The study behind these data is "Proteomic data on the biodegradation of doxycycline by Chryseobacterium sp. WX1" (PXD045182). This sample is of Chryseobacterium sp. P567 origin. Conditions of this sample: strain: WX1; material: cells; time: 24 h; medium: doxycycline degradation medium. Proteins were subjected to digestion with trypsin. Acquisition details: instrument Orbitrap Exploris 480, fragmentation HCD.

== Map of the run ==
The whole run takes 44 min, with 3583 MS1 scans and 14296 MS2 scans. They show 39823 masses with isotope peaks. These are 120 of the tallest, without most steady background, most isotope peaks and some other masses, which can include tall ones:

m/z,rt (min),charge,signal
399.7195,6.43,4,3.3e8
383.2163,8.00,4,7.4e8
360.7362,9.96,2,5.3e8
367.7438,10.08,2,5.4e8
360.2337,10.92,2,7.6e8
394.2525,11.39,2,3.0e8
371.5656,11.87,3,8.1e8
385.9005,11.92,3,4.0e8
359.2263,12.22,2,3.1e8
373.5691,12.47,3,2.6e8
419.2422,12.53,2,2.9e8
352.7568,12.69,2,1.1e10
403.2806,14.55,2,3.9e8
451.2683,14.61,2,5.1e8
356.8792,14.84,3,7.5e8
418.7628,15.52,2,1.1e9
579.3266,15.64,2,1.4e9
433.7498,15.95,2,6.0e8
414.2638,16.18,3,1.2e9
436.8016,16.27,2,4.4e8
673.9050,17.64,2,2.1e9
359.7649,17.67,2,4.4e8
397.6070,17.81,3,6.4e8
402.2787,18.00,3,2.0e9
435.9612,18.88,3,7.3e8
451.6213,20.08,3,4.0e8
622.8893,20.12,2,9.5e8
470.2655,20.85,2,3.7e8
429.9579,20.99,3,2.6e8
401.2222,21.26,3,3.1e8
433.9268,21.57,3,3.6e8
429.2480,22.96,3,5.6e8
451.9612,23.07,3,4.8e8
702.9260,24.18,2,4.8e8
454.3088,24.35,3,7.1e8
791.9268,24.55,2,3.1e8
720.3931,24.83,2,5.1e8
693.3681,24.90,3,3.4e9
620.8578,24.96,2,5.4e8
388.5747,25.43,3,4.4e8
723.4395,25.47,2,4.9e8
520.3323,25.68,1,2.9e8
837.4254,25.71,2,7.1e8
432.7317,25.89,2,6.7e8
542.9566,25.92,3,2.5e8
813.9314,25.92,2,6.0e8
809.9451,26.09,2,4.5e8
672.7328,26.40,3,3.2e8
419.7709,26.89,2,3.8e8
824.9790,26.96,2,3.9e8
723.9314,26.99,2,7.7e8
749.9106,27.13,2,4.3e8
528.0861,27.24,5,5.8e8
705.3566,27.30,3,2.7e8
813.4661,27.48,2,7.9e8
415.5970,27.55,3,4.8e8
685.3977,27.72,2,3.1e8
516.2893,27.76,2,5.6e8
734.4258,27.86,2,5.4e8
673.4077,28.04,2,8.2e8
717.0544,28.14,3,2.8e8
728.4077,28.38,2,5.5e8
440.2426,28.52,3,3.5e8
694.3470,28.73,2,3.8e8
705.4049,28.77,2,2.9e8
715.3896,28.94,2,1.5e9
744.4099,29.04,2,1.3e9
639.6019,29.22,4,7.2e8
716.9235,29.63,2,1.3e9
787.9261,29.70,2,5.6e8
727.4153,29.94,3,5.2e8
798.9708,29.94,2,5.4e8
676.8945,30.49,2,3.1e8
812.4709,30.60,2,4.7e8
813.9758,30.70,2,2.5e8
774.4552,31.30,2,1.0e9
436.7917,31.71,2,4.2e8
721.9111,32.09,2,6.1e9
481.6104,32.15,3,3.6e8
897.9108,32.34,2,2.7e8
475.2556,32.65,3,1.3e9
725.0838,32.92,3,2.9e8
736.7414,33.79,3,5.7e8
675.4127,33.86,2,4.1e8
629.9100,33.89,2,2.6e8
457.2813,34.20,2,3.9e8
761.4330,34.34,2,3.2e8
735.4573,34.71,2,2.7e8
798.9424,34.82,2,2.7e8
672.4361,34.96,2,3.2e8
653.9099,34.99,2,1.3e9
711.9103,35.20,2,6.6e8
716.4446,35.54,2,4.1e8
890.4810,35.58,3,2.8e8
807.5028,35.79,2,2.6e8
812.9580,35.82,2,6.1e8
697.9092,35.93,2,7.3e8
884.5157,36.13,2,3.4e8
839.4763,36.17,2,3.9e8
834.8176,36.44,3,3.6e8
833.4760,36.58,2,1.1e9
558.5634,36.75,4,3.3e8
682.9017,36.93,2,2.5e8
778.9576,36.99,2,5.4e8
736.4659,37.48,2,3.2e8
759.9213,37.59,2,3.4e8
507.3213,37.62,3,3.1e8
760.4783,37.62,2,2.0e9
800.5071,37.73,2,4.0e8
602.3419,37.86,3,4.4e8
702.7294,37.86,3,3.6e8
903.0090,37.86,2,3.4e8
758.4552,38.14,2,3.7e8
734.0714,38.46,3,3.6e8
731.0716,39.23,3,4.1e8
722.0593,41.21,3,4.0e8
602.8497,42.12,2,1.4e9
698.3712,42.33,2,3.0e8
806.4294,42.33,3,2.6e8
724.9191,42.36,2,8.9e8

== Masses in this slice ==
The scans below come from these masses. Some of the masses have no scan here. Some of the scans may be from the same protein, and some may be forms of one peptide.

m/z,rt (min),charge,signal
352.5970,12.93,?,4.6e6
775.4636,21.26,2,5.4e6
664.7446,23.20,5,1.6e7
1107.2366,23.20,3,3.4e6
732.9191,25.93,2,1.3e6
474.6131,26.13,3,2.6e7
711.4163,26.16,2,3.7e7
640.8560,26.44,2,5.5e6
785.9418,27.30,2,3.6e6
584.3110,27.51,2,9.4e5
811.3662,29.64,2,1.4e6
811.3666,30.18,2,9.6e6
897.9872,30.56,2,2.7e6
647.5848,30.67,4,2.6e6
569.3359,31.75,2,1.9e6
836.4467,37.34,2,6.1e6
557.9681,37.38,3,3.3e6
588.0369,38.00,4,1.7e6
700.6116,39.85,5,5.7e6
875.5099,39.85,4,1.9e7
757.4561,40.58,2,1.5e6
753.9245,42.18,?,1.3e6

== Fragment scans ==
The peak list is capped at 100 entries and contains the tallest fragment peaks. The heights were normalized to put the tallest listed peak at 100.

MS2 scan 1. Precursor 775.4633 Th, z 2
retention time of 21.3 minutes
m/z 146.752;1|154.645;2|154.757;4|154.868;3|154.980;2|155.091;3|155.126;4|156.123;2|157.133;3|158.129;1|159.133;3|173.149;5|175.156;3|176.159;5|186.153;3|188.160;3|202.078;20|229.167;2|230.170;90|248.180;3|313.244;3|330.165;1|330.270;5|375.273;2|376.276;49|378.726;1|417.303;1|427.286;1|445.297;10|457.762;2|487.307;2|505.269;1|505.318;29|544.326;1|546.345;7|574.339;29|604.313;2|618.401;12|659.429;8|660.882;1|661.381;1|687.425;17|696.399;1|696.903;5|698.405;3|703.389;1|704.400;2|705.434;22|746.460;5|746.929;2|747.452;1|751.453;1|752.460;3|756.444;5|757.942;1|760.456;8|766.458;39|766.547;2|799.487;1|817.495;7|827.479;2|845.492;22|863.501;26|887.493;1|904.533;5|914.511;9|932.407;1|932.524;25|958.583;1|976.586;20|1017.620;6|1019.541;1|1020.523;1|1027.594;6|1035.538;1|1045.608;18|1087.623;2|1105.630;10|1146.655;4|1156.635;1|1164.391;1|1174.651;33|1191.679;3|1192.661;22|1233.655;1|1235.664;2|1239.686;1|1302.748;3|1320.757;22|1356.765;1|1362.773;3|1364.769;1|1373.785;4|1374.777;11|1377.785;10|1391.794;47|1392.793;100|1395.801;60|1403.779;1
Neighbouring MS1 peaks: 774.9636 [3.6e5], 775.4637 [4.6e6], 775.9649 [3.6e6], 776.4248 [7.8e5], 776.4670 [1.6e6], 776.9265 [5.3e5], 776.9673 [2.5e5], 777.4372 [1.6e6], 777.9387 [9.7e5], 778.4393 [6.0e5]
Best hit: K(tmt)SELSASIEK(tmt), 0.75 / (tmt)-KSELSASIEK(tmt), 0.20
From: DUF349 domain-containing protein (EU348_14245, A0A411DPI9, Chryseobacterium indologenes)
Identified fragments under the best match: 230.170: tag ion; 330.165: internal SEL; 330.270: a1; 376.276: y1; 378.726: b5-H2O(2+); 417.303: a2; 427.286: b2-H2O; 445.297: b2; 457.762: b7-H2O(2+); 487.307: y2-H2O; 505.318: y2; 546.345: a3; 574.339: b3; 618.401: y3; 659.429: a4; 687.425: b4; 705.434: y4; 756.444: b5-H2O; 766.458: p-H2O(2+); 817.495: a6; 827.479: b6-H2O; 845.492: b6; 863.501: y6; 904.533: a7; 914.511: b7-H2O; 932.524: b7; 958.583: y7-H2O; 976.586: y7; 1017.620: a8; 1027.594: b8-H2O; 1045.608: b8; 1087.623: y8-H2O; 1105.630: y8; 1146.655: a9; 1156.635: b9-H2O; 1174.651: b9; 1192.661: y9

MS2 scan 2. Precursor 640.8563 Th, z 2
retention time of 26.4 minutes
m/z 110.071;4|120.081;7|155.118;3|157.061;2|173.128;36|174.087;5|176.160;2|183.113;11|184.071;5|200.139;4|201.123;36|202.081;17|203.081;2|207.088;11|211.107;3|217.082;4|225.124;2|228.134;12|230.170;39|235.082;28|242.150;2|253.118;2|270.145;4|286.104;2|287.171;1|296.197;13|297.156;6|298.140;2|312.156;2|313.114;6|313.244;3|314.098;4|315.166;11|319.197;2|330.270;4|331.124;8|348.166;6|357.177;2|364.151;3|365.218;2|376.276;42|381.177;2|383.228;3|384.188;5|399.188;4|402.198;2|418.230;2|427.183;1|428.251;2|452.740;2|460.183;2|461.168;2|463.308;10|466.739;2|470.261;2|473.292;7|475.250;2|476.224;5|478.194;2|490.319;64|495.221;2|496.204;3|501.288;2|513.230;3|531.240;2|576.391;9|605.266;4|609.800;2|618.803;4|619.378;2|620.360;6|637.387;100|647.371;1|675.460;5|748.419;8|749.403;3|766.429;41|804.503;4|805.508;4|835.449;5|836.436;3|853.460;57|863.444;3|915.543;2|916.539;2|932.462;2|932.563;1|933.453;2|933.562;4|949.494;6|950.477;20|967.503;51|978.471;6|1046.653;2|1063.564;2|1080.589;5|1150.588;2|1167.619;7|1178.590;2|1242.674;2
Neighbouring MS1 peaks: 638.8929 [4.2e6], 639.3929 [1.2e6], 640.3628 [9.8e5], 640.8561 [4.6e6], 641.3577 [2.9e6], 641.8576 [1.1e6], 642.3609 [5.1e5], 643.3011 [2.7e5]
Best hit: ISINSEFNK(tmt), 0.99
From: DUF349 domain-containing protein (EU348_14245, A0A411DPI9, Chryseobacterium indologenes)
Identified fragments: 120.081: Imm-F; 173.128: a2; 174.087: internal NS-CO; 183.113: b2-H2O; 184.071: internal NS-H2O; 200.139: internal IN-CO; 201.123: b2; 202.081: internal NS; 217.082: internal SE; 228.134: internal IN; 230.170: tag ion; 296.197: b3-H2O; 297.156: internal SIN-H2O; 313.114: internal NSE-H2O; 315.166: internal SIN; 331.124: internal NSE; 364.151: internal SEF; 376.276: y1; 402.198: internal SINS; 418.230: y5-H2O(2+); 428.251: b4; 473.292: y2-NH3; 475.250: y6-H2O(2+); 478.194: internal NSEF; 490.319: y2; 619.378: y3-H2O; 620.360: y3-NH3; 637.387: y3; 748.419: y4-H2O; 749.403: y4-NH3; 766.429: y4; 835.449: y5-H2O; 836.436: y5-NH3; 853.460: y5; 949.494: y6-H2O; 950.477: y6-NH3; 967.503: y6; 1063.564: y7-NH3; 1080.589: y7; 1150.588: y8-NH3; 1167.619: y8

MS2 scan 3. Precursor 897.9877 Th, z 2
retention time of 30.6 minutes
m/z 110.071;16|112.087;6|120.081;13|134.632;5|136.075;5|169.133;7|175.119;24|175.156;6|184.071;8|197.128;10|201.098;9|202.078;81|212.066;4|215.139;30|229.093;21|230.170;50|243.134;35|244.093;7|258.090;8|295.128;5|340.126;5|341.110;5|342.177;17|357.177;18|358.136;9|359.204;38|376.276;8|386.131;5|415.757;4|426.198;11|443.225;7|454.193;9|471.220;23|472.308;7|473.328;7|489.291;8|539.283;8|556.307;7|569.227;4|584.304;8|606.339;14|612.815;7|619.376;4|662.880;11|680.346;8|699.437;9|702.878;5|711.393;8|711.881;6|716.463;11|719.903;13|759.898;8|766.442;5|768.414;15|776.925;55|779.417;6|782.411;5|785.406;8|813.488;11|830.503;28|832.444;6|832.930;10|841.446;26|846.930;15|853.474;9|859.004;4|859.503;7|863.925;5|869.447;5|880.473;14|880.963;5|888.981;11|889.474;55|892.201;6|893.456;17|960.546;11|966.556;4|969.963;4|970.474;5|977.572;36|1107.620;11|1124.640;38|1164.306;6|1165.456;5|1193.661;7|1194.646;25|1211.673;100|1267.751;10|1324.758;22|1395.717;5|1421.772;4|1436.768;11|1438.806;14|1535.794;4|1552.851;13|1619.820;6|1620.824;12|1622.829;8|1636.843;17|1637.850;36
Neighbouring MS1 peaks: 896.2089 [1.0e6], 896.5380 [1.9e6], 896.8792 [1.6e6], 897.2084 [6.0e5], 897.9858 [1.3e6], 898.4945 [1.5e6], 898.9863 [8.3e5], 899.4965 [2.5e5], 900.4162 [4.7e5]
Best hit: LENNLSFFNK(tmt)PSR, 0.99
From: DUF349 domain-containing protein (EU348_14245, A0A411DPI9, Chryseobacterium indologenes)
Identified fragments: 112.087: Imm-R-NH3; 120.081: Imm-F; 175.119: y1; 201.098: internal NN-CO; 215.139: a2; 229.093: internal NN; 230.170: tag ion; 243.134: b2; 244.093: internal EN; 340.126: internal ENN-H2O; 342.177: y3-NH3; 357.177: b3; 358.136: internal ENN; 359.204: y3; 443.225: a4; 454.193: b4-NH3; 471.220: b4; 472.308: internal NK(tmt); 489.291: y6(2+); 556.307: a5; 584.304: b5; 606.339: y8(2+); 619.376: internal FNK(tmt); 662.880: y9(2+); 699.437: y4-NH3; 711.393: y10-NH3(2+); 716.463: y4; 719.903: y10(2+); 766.442: internal FFNK(tmt); 768.414: y11-NH3(2+); 776.925: y11(2+); 830.503: y5; 832.444: y12-H2O(2+); 832.930: y12-NH3(2+); 841.446: y12(2+); 888.981: p-H2O(2+); 889.474: p-NH3(2+); 960.546: y6-NH3; 977.572: y6; 1107.620: y7-NH3; 1124.640: y7; 1193.661: y8-H2O; 1194.646: y8-NH3; 1211.673: y8; 1324.758: y9; 1421.772: y10-NH3; 1436.768: b10; 1438.806: y10; 1552.851: y11

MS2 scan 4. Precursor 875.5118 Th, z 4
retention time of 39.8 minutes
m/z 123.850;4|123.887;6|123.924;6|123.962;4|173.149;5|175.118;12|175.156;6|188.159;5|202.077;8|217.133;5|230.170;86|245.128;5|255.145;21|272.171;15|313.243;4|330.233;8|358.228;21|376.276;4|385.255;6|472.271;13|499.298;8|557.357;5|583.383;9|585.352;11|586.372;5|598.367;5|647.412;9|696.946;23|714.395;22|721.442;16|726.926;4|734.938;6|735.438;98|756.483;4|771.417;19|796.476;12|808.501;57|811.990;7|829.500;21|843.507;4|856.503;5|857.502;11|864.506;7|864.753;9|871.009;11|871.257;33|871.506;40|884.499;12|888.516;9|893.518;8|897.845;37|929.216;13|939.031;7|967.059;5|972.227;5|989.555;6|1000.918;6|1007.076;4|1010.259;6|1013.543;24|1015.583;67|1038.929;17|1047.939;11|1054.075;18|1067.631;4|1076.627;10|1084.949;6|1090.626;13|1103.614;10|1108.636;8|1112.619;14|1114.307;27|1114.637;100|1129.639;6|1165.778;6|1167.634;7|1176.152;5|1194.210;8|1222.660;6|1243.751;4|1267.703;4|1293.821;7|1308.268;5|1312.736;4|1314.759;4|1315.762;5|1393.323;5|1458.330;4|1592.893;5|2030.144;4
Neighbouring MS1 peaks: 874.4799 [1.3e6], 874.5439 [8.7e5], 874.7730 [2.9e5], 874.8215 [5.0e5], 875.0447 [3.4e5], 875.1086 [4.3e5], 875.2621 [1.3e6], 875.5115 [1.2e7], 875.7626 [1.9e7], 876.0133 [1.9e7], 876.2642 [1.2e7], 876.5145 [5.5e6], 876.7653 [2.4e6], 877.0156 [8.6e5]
Best hit: (tmt)-QNLEGIEVK(tmt)PFYTEVQK(tmt)PLVNLPR, 0.99
From: Methylmalonyl-CoA mutase (EU348_02570, A0A411DI95, Chryseobacterium indologenes)
Identified fragments: 175.118: y1; 217.133: internal PF-CO; 230.170: tag ion; 245.128: internal PF; 255.145: y2-NH3; 272.171: y2; 330.233: a1; 358.228: b1; 385.255: y3; 472.271: b2; 499.298: y4; 557.357: a3; 583.383: y8(2+); 585.352: b3; 586.372: internal EVK(tmt); 598.367: y5; 647.412: y9(2+); 696.946: y10(2+); 714.395: b4; 726.926: b9-NH3(2+); 735.438: b9(2+); 771.417: b5; 796.476: y16(3+); 808.501: y7; 811.990: y12(2+); 829.500: y17(3+); 856.503: a6; 857.502: b11(2+); 871.009: p-H2O(4+); 871.257: p-NH3(4+); 871.506: p-NH3(4+) M+1; 884.499: b6; 893.518: y13(2+); 897.845: b17(3+); 929.216: y20(3+); 939.031: b12(2+); 967.059: y14(2+); 972.227: y21(3+); 989.555: b13(2+); 1000.918: b20(3+); 1007.076: y15-NH3(2+); 1013.543: b7; 1015.583: y15(2+); 1038.929: b21(3+); 1047.939: y23(3+); 1054.075: b14(2+); 1076.627: b22(3+); 1103.614: b15(2+); 1112.619: b8; 1167.634: b16(2+); 1194.210: y16(2+); 1243.751: y17(2+); 1293.821: y9; 1308.268: y18(2+); 1393.323: y20(2+); 2030.144: y15

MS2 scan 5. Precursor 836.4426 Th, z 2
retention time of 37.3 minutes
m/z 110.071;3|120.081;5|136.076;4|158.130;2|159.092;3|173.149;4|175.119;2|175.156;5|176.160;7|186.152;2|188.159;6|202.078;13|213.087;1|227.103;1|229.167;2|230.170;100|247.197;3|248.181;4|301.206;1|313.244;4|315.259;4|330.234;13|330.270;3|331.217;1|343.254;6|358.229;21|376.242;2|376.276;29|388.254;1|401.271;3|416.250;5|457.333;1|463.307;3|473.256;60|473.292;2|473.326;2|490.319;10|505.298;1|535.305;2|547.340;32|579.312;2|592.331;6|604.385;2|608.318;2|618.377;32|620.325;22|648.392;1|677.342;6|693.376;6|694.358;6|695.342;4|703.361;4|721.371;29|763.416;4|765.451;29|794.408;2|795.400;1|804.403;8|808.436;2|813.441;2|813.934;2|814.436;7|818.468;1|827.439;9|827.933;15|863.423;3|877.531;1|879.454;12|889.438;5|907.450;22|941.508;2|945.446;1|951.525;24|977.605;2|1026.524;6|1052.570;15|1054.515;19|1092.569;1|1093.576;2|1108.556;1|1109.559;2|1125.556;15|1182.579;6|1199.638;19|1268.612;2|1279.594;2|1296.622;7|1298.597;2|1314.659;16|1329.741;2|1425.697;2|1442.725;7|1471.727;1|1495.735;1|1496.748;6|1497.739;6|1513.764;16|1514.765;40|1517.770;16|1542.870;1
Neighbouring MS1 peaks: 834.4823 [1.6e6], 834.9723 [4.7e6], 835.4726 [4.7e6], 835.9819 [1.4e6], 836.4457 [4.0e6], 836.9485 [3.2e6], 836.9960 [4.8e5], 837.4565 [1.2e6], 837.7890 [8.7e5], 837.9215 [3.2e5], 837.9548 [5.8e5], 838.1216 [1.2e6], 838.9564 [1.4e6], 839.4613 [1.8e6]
Best hit: (tmt)-QDFTWFAGNK(tmt), 0.90
From: TonB-dependent receptor (EU348_07005, A0A411DKP0, Chryseobacterium indologenes)
Identified fragments: 120.081: Imm-F; 159.092: Imm-W; 230.170: tag ion; 330.234: a1; 358.229: b1; 376.276: y1; 473.256: b2; 473.292: y2-NH3; 490.319: y2; 547.340: y3; 592.331: a3; 618.377: y4; 620.325: b3; 693.376: a4; 703.361: b4-H2O; 721.371: b4; 765.451: y5; 827.439: p-H2O(2+); 827.933: p-NH3(2+); 879.454: a5; 889.438: b5-H2O; 907.450: b5; 951.525: y6; 1026.524: a6; 1052.570: y7; 1054.515: b6; 1125.556: b7; 1182.579: b8; 1199.638: y8; 1279.594: b9-NH3; 1296.622: b9; 1314.659: y9

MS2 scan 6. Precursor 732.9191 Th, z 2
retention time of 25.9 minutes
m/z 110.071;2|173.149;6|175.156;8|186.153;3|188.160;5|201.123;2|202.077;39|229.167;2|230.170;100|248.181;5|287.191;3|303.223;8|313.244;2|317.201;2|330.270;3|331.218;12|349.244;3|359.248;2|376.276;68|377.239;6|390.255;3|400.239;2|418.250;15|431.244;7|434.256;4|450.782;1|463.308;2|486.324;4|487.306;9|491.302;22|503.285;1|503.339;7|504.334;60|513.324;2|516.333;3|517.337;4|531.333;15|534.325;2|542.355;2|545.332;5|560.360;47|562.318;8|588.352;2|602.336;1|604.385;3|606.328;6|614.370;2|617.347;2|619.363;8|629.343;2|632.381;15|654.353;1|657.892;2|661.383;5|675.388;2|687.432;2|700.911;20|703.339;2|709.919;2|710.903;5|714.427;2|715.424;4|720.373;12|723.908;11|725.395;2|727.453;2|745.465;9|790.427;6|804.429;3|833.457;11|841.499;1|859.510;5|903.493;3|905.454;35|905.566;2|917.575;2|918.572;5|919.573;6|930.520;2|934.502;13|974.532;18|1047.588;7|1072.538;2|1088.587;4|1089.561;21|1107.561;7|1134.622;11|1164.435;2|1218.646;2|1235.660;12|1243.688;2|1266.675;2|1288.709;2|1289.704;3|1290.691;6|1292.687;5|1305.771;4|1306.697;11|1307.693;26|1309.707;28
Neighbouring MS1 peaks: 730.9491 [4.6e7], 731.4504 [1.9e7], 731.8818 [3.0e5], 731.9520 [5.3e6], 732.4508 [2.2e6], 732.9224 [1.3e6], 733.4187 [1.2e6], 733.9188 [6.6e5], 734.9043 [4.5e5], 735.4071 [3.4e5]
Best hit: (tmt)-TSLTLNDDK(tmt), 0.99
From: Copper resistance protein NlpE (EU348_11790, A0A411DU31, Chryseobacterium indologenes)
Identified fragments: 230.170: tag ion; 303.223: a1; 331.218: b1; 359.248: y1-NH3; 376.276: y1; 390.255: a2; 400.239: b2-H2O; 418.250: b2; 491.302: y2; 503.339: a3; 513.324: b3-H2O; 531.333: b3; 604.385: a4; 606.328: y3; 614.370: b4-H2O; 632.381: b4; 703.339: y4-NH3; 720.373: y4; 723.908: p-H2O(2+); 727.453: b5-H2O; 745.465: b5; 833.457: y5; 841.499: b6-H2O; 859.510: b6; 934.502: y6; 974.532: b7; 1047.588: y7; 1072.538: b8-NH3; 1089.561: b8; 1134.622: y8

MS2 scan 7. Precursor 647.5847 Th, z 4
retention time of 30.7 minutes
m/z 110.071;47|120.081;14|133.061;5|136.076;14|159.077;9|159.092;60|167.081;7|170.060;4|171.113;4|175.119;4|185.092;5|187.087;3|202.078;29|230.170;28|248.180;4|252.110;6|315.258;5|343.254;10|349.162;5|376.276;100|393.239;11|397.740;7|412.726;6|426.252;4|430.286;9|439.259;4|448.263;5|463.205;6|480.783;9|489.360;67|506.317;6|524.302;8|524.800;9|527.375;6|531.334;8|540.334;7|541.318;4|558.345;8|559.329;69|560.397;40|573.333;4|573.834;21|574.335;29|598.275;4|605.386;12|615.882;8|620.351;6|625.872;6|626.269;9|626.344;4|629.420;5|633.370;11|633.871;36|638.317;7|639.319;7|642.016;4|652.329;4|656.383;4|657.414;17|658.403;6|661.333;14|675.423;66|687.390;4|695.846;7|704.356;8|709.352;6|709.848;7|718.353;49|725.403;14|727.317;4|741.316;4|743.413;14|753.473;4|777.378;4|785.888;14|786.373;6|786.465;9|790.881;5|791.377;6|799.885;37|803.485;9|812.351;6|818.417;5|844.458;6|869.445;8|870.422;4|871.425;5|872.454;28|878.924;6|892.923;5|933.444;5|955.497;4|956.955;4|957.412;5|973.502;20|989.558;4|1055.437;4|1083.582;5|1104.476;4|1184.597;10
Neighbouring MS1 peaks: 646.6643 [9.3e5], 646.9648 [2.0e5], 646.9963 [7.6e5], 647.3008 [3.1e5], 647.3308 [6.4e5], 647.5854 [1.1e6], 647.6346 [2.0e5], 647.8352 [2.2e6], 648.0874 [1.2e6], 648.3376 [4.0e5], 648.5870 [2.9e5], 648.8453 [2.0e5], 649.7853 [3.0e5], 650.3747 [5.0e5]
Best hit: (tmt)-LSEPSETPNHNYWQN(deam)AIK(tmt), 0.99
From: DUF349 domain-containing protein (EU348_14245, A0A411DPI9, Chryseobacterium indologenes)
Identified fragments: 110.071: Imm-H; 136.076: Imm-Y; 159.092: Imm-W; 167.081: internal PS-H2O; 185.092: internal PS; 230.170: tag ion; 252.110: internal NH; 315.258: a1; 343.254: b1; 349.162: internal PNH; 376.276: y1; 430.286: b2; 463.205: internal PNHN; 489.360: y2; 531.334: a3; 541.318: b3-H2O; 559.329: b3; 560.397: y3; 626.269: internal PNHNY; 652.329: b10-H2O(2+); 656.383: b4; 657.414: y4-H2O; 658.403: y4-NH3; 661.333: b10(2+); 675.423: y4; 709.352: b11-H2O(2+); 709.848: b11-H2O(2+) M+1; 718.353: b11(2+); 725.403: b5-H2O; 743.413: b5; 790.881: b12-H2O(2+); 791.377: b12-NH3(2+); 799.885: b12(2+); 803.485: y5; 812.351: internal PNHNYW; 844.458: a6; 872.454: b6; 892.923: b13(2+); 955.497: b7-H2O; 956.955: b14(2+); 973.502: b7; 989.558: y6; 1184.597: b9

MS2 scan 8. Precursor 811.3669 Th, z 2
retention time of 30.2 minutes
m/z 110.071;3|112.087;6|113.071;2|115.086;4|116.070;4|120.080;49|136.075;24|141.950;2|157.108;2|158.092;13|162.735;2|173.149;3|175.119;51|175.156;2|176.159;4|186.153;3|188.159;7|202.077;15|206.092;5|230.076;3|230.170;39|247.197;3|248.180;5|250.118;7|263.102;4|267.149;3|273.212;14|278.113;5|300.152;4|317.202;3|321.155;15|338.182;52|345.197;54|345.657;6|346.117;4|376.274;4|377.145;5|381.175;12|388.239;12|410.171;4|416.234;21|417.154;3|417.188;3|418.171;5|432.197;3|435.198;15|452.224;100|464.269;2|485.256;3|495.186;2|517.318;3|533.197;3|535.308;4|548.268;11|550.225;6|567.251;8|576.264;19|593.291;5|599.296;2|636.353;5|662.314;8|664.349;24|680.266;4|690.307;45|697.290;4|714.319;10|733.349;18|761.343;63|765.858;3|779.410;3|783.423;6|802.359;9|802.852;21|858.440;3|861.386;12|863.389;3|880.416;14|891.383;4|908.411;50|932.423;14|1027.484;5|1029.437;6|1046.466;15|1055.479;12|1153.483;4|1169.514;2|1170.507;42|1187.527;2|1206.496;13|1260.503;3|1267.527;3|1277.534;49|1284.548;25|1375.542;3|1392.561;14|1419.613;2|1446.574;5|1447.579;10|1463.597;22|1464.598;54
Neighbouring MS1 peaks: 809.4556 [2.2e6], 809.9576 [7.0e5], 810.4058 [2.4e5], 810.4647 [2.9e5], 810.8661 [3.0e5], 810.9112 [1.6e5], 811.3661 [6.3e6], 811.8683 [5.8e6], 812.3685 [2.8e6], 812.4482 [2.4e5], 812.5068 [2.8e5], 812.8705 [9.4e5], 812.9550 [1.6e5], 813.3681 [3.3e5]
Best hit: (tmt)-DAC(cam)NAFFN(deam)NYR, 0.98
From: DUF349 domain-containing protein (EU348_14245, A0A411DPI9, Chryseobacterium indologenes)
Identified fragments: 112.087: Imm-R-NH3; 120.080: Imm-F; 136.075: Imm-Y; 157.108: y1-H2O; 158.092: y1-NH3; 175.119: y1; 230.076: internal N(deam)N; 230.170: tag ion; 250.118: internal NY-CO; 263.102: internal FN(deam); 278.113: internal NY; 317.202: a1; 321.155: y2-NH3; 338.182: y2; 345.197: b1; 346.117: internal AC(cam)N; 377.145: internal FN(deam)N; 388.239: a2; 410.171: internal FFN(deam); 416.234: b2; 417.154: internal AC(cam)NA; 435.198: y3-NH3; 452.224: y3; 548.268: a3; 550.225: y4-NH3; 567.251: y4; 576.264: b3; 662.314: a4; 690.307: b4; 697.290: y5-NH3; 714.319: y5; 733.349: a5; 761.343: b5; 802.359: p-H2O(2+); 802.852: p-NH3(2+); 861.386: y6; 880.416: a6; 891.383: b6-NH3; 908.411: b6; 932.423: y7; 1027.484: a7; 1029.437: y8-NH3; 1046.466: y8; 1055.479: b7; 1153.483: b8-NH3; 1170.507: b8; 1206.496: y9; 1260.503: y10-NH3; 1267.527: b9-NH3; 1277.534: y10; 1284.548: b9

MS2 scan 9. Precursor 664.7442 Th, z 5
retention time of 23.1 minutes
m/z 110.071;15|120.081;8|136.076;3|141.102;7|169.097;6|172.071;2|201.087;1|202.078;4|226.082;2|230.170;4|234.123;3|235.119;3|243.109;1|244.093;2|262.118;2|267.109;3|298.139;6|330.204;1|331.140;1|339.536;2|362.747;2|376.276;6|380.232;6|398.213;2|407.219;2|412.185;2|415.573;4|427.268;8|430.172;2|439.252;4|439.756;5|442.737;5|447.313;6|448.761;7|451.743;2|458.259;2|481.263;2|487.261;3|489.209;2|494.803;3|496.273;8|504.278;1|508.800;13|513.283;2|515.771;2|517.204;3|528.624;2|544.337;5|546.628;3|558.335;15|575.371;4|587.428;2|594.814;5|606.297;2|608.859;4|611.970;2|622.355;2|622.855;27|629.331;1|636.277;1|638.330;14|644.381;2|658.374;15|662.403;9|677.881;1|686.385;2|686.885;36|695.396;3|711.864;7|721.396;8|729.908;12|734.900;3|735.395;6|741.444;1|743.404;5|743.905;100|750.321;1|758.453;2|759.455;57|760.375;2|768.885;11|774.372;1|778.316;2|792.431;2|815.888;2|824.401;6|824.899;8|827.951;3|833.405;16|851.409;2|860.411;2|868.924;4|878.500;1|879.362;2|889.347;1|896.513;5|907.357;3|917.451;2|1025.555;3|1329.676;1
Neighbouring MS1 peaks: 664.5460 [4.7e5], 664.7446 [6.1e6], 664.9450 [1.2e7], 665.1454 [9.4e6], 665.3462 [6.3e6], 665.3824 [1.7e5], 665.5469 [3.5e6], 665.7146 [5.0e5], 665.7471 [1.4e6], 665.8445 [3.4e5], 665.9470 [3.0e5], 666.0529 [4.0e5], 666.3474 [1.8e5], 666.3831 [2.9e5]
Best hit: (tmt)-K(tmt)HEYVEAGNPAENFSYEHPSQAK(tmt), 0.99
From: DUF349 domain-containing protein (EU348_14245, A0A411DPI9, Chryseobacterium indologenes)
Identified fragments: 110.071: Imm-H; 120.081: Imm-F; 136.076: Imm-Y; 141.102: internal PA-CO; 169.097: internal PA; 172.071: internal GN; 201.087: internal EA; 226.082: internal EN-H2O; 230.170: tag ion; 234.123: internal NF-CO; 235.119: internal HP; 243.109: internal AGN; 244.093: internal EN; 262.118: internal NF; 267.109: internal HE; 298.139: internal PAE; 339.536: b4(3+); 362.747: b2(2+); 376.276: y1; 380.232: y5(2+); 412.185: internal NPAE; 415.573: b6(3+); 427.268: b3(2+); 430.172: internal HEY; 439.252: b7(3+); 439.756: y6-H2O(2+); 447.313: y2; 448.761: y6(2+); 458.259: b8(3+); 496.273: b9(3+); 504.278: y7-H2O(2+); 508.800: b4(2+); 513.283: y7(2+); 517.204: internal SYEH; 528.624: b10(3+); 558.335: b5(2+); 575.371: y3; 587.428: b1; 594.814: y8(2+); 611.970: y14(3+); 622.855: b6(2+); 629.331: y9-H2O(2+); 638.330: y9(2+); 658.374: b7(2+); 662.403: y4; 677.881: b8-H2O(2+); 686.885: b8(2+); 711.864: y10(2+); 734.900: b9-H2O(2+); 735.395: b9-NH3(2+); 741.444: y5-H2O; 743.905: b9(2+); 759.455: y5; 760.375: y11-NH3(2+); 768.885: y11(2+); 792.431: b10(2+); 824.401: y12-H2O(2+); 824.899: y12-NH3(2+); 827.951: b11(2+); 833.405: y12(2+); 860.411: y13-NH3(2+); 868.924: y13(2+); 878.500: y6-H2O; 896.513: y6; 917.451: y14(2+); 1025.555: y7

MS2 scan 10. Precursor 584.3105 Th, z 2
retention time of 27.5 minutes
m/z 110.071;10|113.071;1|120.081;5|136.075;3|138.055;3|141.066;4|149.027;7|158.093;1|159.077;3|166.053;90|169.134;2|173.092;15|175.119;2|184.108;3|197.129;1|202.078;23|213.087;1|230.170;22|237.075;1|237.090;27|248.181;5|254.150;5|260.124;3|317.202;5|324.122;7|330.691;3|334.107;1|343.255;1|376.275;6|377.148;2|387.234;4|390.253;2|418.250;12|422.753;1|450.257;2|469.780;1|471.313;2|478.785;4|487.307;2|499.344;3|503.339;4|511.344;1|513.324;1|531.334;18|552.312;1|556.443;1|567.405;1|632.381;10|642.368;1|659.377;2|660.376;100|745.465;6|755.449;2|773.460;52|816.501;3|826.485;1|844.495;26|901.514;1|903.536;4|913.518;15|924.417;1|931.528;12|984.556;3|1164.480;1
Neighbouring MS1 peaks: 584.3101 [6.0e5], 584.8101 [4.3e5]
Best hit: (tmt)-STLELASAM(ox), 0.99
From: Methylmalonyl-CoA mutase (EU348_02570, A0A411DI95, Chryseobacterium indologenes)
Identified fragments: 141.066: internal AS-H2O; 159.077: internal AS; 166.053: y1; 173.092: y2-CH4SO; 230.170: tag ion; 237.090: y2; 260.124: y3-CH4SO; 317.202: b1; 324.122: y3; 377.148: y4-H2O; 390.253: a2; 418.250: b2; 503.339: a3; 513.324: b3-H2O; 531.334: b3; 552.312: p-CH4SO(2+); 632.381: a4; 642.368: b4-H2O; 660.376: b4; 745.465: a5; 755.449: b5-H2O; 773.460: b5; 816.501: a6; 826.485: b6-H2O; 844.495: b6; 903.536: a7; 913.518: b7-H2O; 931.528: b7; 984.556: b8-H2O

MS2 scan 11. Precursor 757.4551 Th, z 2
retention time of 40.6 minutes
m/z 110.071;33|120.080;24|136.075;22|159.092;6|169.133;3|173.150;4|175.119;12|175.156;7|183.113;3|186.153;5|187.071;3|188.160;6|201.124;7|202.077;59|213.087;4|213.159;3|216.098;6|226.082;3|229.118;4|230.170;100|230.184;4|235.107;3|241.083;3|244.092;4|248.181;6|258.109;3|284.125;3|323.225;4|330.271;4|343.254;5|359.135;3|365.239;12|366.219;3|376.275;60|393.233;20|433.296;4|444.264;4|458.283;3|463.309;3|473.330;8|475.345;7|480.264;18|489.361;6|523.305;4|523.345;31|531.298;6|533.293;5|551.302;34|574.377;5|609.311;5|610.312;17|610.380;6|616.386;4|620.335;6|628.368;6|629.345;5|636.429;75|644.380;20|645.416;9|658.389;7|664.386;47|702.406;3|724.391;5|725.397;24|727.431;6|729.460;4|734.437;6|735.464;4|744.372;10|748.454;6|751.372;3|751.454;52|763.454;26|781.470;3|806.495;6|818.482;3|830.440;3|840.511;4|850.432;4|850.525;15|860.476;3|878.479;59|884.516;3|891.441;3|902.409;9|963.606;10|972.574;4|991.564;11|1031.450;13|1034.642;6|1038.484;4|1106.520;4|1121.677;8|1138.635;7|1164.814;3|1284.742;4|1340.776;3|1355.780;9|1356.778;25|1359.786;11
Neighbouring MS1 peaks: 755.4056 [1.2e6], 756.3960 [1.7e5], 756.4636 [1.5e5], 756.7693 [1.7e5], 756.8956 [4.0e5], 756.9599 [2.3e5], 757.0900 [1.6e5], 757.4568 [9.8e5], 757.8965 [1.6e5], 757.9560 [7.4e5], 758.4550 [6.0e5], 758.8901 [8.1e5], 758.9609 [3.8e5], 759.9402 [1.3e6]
Best hit: (tmt)-YSALVN(deam)IFK(tmt), 0.99
From: DUF349 domain-containing protein (EU348_14245, A0A411DPI9, Chryseobacterium indologenes)
Identified fragments: 120.080: Imm-F; 136.075: Imm-Y; 201.124: internal N(deam)I-CO; 213.159: internal LV; 229.118: internal N(deam)I; 230.170: tag ion; 365.239: a1; 376.275: y1; 393.233: b1; 480.264: b2; 523.305: a3; 523.345: y2; 533.293: b3-H2O; 551.302: b3; 636.429: y3; 664.386: b4; 735.464: a5; 748.454: p-H2O(2+); 751.454: y4; 763.454: b5; 850.525: y5; 860.476: b6-H2O; 878.479: b6; 963.606: y6; 991.564: b7; 1034.642: y7; 1121.677: y8; 1138.635: b8

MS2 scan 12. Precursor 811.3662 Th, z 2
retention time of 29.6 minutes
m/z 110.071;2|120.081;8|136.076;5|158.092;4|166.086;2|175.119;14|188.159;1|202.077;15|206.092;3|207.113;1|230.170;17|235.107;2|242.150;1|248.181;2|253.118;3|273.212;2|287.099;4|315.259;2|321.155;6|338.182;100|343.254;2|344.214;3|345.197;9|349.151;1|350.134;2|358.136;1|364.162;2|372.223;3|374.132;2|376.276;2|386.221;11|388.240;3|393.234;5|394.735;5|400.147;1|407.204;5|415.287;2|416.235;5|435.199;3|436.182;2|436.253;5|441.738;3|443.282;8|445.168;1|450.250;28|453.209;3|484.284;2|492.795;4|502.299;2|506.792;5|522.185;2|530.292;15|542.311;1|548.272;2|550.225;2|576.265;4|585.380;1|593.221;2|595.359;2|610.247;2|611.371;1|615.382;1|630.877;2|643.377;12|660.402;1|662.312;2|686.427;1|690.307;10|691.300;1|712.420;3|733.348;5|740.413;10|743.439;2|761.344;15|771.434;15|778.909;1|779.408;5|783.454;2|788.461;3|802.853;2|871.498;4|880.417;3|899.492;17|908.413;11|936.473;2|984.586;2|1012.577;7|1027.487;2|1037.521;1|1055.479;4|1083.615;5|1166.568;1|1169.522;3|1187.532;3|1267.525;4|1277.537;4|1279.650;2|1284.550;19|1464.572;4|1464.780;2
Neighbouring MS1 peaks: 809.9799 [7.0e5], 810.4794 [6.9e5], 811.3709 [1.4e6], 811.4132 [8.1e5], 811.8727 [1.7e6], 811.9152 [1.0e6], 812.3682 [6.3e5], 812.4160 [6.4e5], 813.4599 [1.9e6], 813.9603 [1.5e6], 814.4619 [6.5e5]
The same precursor as scan 8. A modification may sit on another residue here, which would move the fragments between the two sites. The peaks in common include scan 8's b4, b5, b6, b7, b9, y1, y2 and y10.
Best hit: (tmt)-DAC(cam)NAFFNN(deam)YR, 0.99
From: DUF349 domain-containing protein (EU348_14245, A0A411DPI9, Chryseobacterium indologenes)
Identified fragments: 120.081: Imm-F; 136.076: Imm-Y; 158.092: y1-NH3; 175.119: y1; 230.170: tag ion; 321.155: y2-NH3; 338.182: y2; 345.197: b1; 349.151: y5-NH3(2+); 388.240: a2; 416.235: b2; 435.199: y3-H2O; 436.182: y3-NH3; 453.209: y3; 548.272: a3; 550.225: y4-NH3; 576.265: b3; 662.312: a4; 690.307: b4; 733.348: a5; 761.344: b5; 802.853: p-NH3(2+); 880.417: a6; 908.413: b6; 1027.487: a7; 1055.479: b7; 1169.522: b8; 1267.525: b9-NH3; 1277.537: y10; 1284.550: b9

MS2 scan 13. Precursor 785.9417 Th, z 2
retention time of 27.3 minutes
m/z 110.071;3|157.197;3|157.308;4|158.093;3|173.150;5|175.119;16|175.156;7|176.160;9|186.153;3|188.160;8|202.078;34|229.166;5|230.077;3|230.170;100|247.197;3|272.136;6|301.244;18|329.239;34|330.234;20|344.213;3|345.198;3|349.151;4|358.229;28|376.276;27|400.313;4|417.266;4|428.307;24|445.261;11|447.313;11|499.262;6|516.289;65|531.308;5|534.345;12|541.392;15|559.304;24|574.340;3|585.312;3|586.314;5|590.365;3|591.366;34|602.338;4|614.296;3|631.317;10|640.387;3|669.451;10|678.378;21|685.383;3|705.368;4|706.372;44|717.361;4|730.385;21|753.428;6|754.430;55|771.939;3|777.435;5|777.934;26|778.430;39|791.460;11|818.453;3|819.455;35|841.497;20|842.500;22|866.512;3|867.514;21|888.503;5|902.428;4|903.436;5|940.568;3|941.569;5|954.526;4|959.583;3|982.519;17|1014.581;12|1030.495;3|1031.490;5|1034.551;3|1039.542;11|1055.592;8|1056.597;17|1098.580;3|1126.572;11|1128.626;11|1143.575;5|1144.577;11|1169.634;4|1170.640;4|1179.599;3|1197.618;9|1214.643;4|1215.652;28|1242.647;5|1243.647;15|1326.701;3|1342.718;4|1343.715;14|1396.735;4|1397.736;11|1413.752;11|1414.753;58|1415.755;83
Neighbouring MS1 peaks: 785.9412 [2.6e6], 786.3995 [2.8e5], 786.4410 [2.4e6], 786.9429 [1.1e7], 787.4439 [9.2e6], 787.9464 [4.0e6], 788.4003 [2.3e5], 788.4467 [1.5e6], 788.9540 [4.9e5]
Best hit: (tmt)-VVLQGDVN(deam)NLNR, 0.99
From: Glycerol acyltransferase (EU348_03815, A0A411DJ14, Chryseobacterium indologenes)
Identified fragments: 158.093: y1-NH3; 175.119: y1; 230.170: tag ion; 272.136: y2-NH3; 301.244: a1; 329.239: b1; 400.313: a2; 428.307: b2; 499.262: y4-NH3; 516.289: y4; 541.392: b3; 631.317: y5; 669.451: b4; 730.385: y6; 777.435: p-NH3(2+); 841.497: b6; 902.428: y8; 940.568: b7; 1030.495: y9; 1055.592: b8; 1143.575: y10; 1169.634: b9; 1170.640: b9 M+1; 1242.647: y11

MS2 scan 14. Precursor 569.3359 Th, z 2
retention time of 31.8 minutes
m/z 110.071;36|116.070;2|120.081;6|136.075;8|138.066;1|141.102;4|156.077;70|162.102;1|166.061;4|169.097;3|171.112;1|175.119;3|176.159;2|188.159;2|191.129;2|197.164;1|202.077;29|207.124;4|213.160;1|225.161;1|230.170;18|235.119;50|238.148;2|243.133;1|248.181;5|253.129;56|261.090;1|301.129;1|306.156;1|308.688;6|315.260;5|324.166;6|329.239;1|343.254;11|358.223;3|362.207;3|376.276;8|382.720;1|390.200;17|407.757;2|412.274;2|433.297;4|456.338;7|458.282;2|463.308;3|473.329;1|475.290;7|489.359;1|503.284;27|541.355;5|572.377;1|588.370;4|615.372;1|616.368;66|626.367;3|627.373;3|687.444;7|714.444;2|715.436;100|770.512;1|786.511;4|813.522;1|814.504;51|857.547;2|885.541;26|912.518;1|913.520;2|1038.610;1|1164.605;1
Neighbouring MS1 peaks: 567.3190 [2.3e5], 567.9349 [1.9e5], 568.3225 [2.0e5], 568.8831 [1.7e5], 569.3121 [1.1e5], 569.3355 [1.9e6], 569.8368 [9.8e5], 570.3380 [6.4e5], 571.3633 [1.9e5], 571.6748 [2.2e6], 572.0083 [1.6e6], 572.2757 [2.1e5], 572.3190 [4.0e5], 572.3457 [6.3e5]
Best hit: (tmt)-C(cam)ILVVAPH, 0.99
From: Glycerol acyltransferase (EU348_03815, A0A411DJ14, Chryseobacterium indologenes)
Identified fragments: 110.071: Imm-H; 138.066: y1-H2O; 141.102: internal AP-CO; 156.077: y1; 169.097: internal AP; 171.112: internal VA; 213.160: internal LV; 230.170: tag ion; 235.119: y2-H2O; 253.129: y2; 306.156: y3-H2O; 324.166: y3; 362.207: a1; 390.200: b1; 475.290: a2; 503.284: b2; 588.370: a3; 616.368: b3; 687.444: a4; 715.436: b4; 786.511: a5; 814.504: b5; 857.547: a6; 885.541: b6

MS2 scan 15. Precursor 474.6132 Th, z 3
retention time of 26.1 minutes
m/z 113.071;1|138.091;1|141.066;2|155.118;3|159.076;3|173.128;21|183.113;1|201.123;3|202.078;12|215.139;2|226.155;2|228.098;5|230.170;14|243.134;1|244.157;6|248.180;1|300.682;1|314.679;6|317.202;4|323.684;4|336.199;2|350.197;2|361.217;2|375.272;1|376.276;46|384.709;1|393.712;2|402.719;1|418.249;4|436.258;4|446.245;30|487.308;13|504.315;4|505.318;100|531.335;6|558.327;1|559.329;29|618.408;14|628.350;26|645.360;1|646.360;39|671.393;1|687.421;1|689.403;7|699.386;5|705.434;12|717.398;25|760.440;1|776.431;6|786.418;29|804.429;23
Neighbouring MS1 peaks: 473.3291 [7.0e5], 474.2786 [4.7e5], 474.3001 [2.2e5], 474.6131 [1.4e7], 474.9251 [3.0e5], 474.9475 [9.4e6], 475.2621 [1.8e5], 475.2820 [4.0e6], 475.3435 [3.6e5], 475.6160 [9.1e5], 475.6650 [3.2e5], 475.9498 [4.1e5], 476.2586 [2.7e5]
Best hit: (tmt)-SELSASIEK(tmt), 0.99
From: DUF349 domain-containing protein (EU348_14245, A0A411DPI9, Chryseobacterium indologenes)
Identified fragments: 141.066: internal SA-H2O; 159.076: internal SA; 173.128: internal LS-CO; 183.113: internal LS-H2O; 201.123: internal LS; 215.139: internal EL-CO; 230.170: tag ion; 243.134: internal EL; 244.157: y2-H2O(2+); 317.202: b1; 376.276: y1; 418.249: a2; 446.245: b2; 487.308: y2-H2O; 505.318: y2; 531.335: a3; 559.329: b3; 618.408: y3; 628.350: b4-H2O; 646.360: b4; 687.421: y4-H2O; 689.403: a5; 699.386: b5-H2O; 705.434: y4; 717.398: b5; 776.431: a6; 786.418: b6-H2O; 804.429: b6

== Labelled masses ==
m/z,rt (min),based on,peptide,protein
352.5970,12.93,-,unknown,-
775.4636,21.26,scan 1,K(tmt)SELSASIEK(tmt) (site uncertain),DUF349 domain-containing protein (A0A411DPI9)
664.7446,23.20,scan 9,(tmt)-K(tmt)HEYVEAGNPAENFSYEHPSQAK(tmt),DUF349 domain-containing protein (A0A411DPI9)
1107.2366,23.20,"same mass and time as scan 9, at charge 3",(tmt)-K(tmt)HEYVEAGNPAENFSYEHPSQAK(tmt),DUF349 domain-containing protein (A0A411DPI9)
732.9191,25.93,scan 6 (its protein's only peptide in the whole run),(tmt)-TSLTLNDDK(tmt),Copper resistance protein NlpE (A0A411DU31) (rests on one peptide)
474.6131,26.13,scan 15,(tmt)-SELSASIEK(tmt),DUF349 domain-containing protein (A0A411DPI9)
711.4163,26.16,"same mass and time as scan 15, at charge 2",(tmt)-SELSASIEK(tmt),DUF349 domain-containing protein (A0A411DPI9)
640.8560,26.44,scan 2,ISINSEFNK(tmt),DUF349 domain-containing protein (A0A411DPI9)
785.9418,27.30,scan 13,(tmt)-VVLQGDVN(deam)NLNR,Glycerol acyltransferase (A0A411DJ14)
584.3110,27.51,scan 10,(tmt)-STLELASAM(ox),Methylmalonyl-CoA mutase (A0A411DI95)
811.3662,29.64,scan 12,(tmt)-DAC(cam)NAFFNN(deam)YR,DUF349 domain-containing protein (A0A411DPI9)
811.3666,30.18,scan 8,(tmt)-DAC(cam)NAFFN(deam)NYR,DUF349 domain-containing protein (A0A411DPI9)
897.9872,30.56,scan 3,LENNLSFFNK(tmt)PSR,DUF349 domain-containing protein (A0A411DPI9)
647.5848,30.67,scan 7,(tmt)-LSEPSETPNHNYWQN(deam)AIK(tmt),DUF349 domain-containing protein (A0A411DPI9)
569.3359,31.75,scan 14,(tmt)-C(cam)ILVVAPH,Glycerol acyltransferase (A0A411DJ14)
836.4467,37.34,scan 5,(tmt)-QDFTWFAGNK(tmt),TonB-dependent receptor (A0A411DKP0)
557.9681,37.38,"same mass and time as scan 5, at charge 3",(tmt)-QDFTWFAGNK(tmt),TonB-dependent receptor (A0A411DKP0)
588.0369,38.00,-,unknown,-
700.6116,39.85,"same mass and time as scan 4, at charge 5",(tmt)-QNLEGIEVK(tmt)PFYTEVQK(tmt)PLVNLPR,Methylmalonyl-CoA mutase (A0A411DI95)
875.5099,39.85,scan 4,(tmt)-QNLEGIEVK(tmt)PFYTEVQK(tmt)PLVNLPR,Methylmalonyl-CoA mutase (A0A411DI95)
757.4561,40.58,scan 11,(tmt)-YSALVN(deam)IFK(tmt),DUF349 domain-containing protein (A0A411DPI9)
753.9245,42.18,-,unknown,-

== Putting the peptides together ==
- Scans 1, 2, 3, 7, 8, 9, 11, 12 and 15: 8 peptides of DUF349 domain-containing protein (EU348_14245, A0A411DPI9, Chryseobacterium indologenes). These scans cover residues 93-124, 283-292, 311-328, 434-444, 499-507 and 554-566 of its 599 residues.
- Scans 4 and 10: 2 peptides of Methylmalonyl-CoA mutase (EU348_02570, A0A411DI95, Chryseobacterium indologenes). These scans cover residues 30-53 and 239-247 of its 387 residues.
- Scans 13 and 14: 2 peptides of Glycerol acyltransferase (EU348_03815, A0A411DJ14, Chryseobacterium indologenes). These scans cover residues 17-36 of its 198 residues.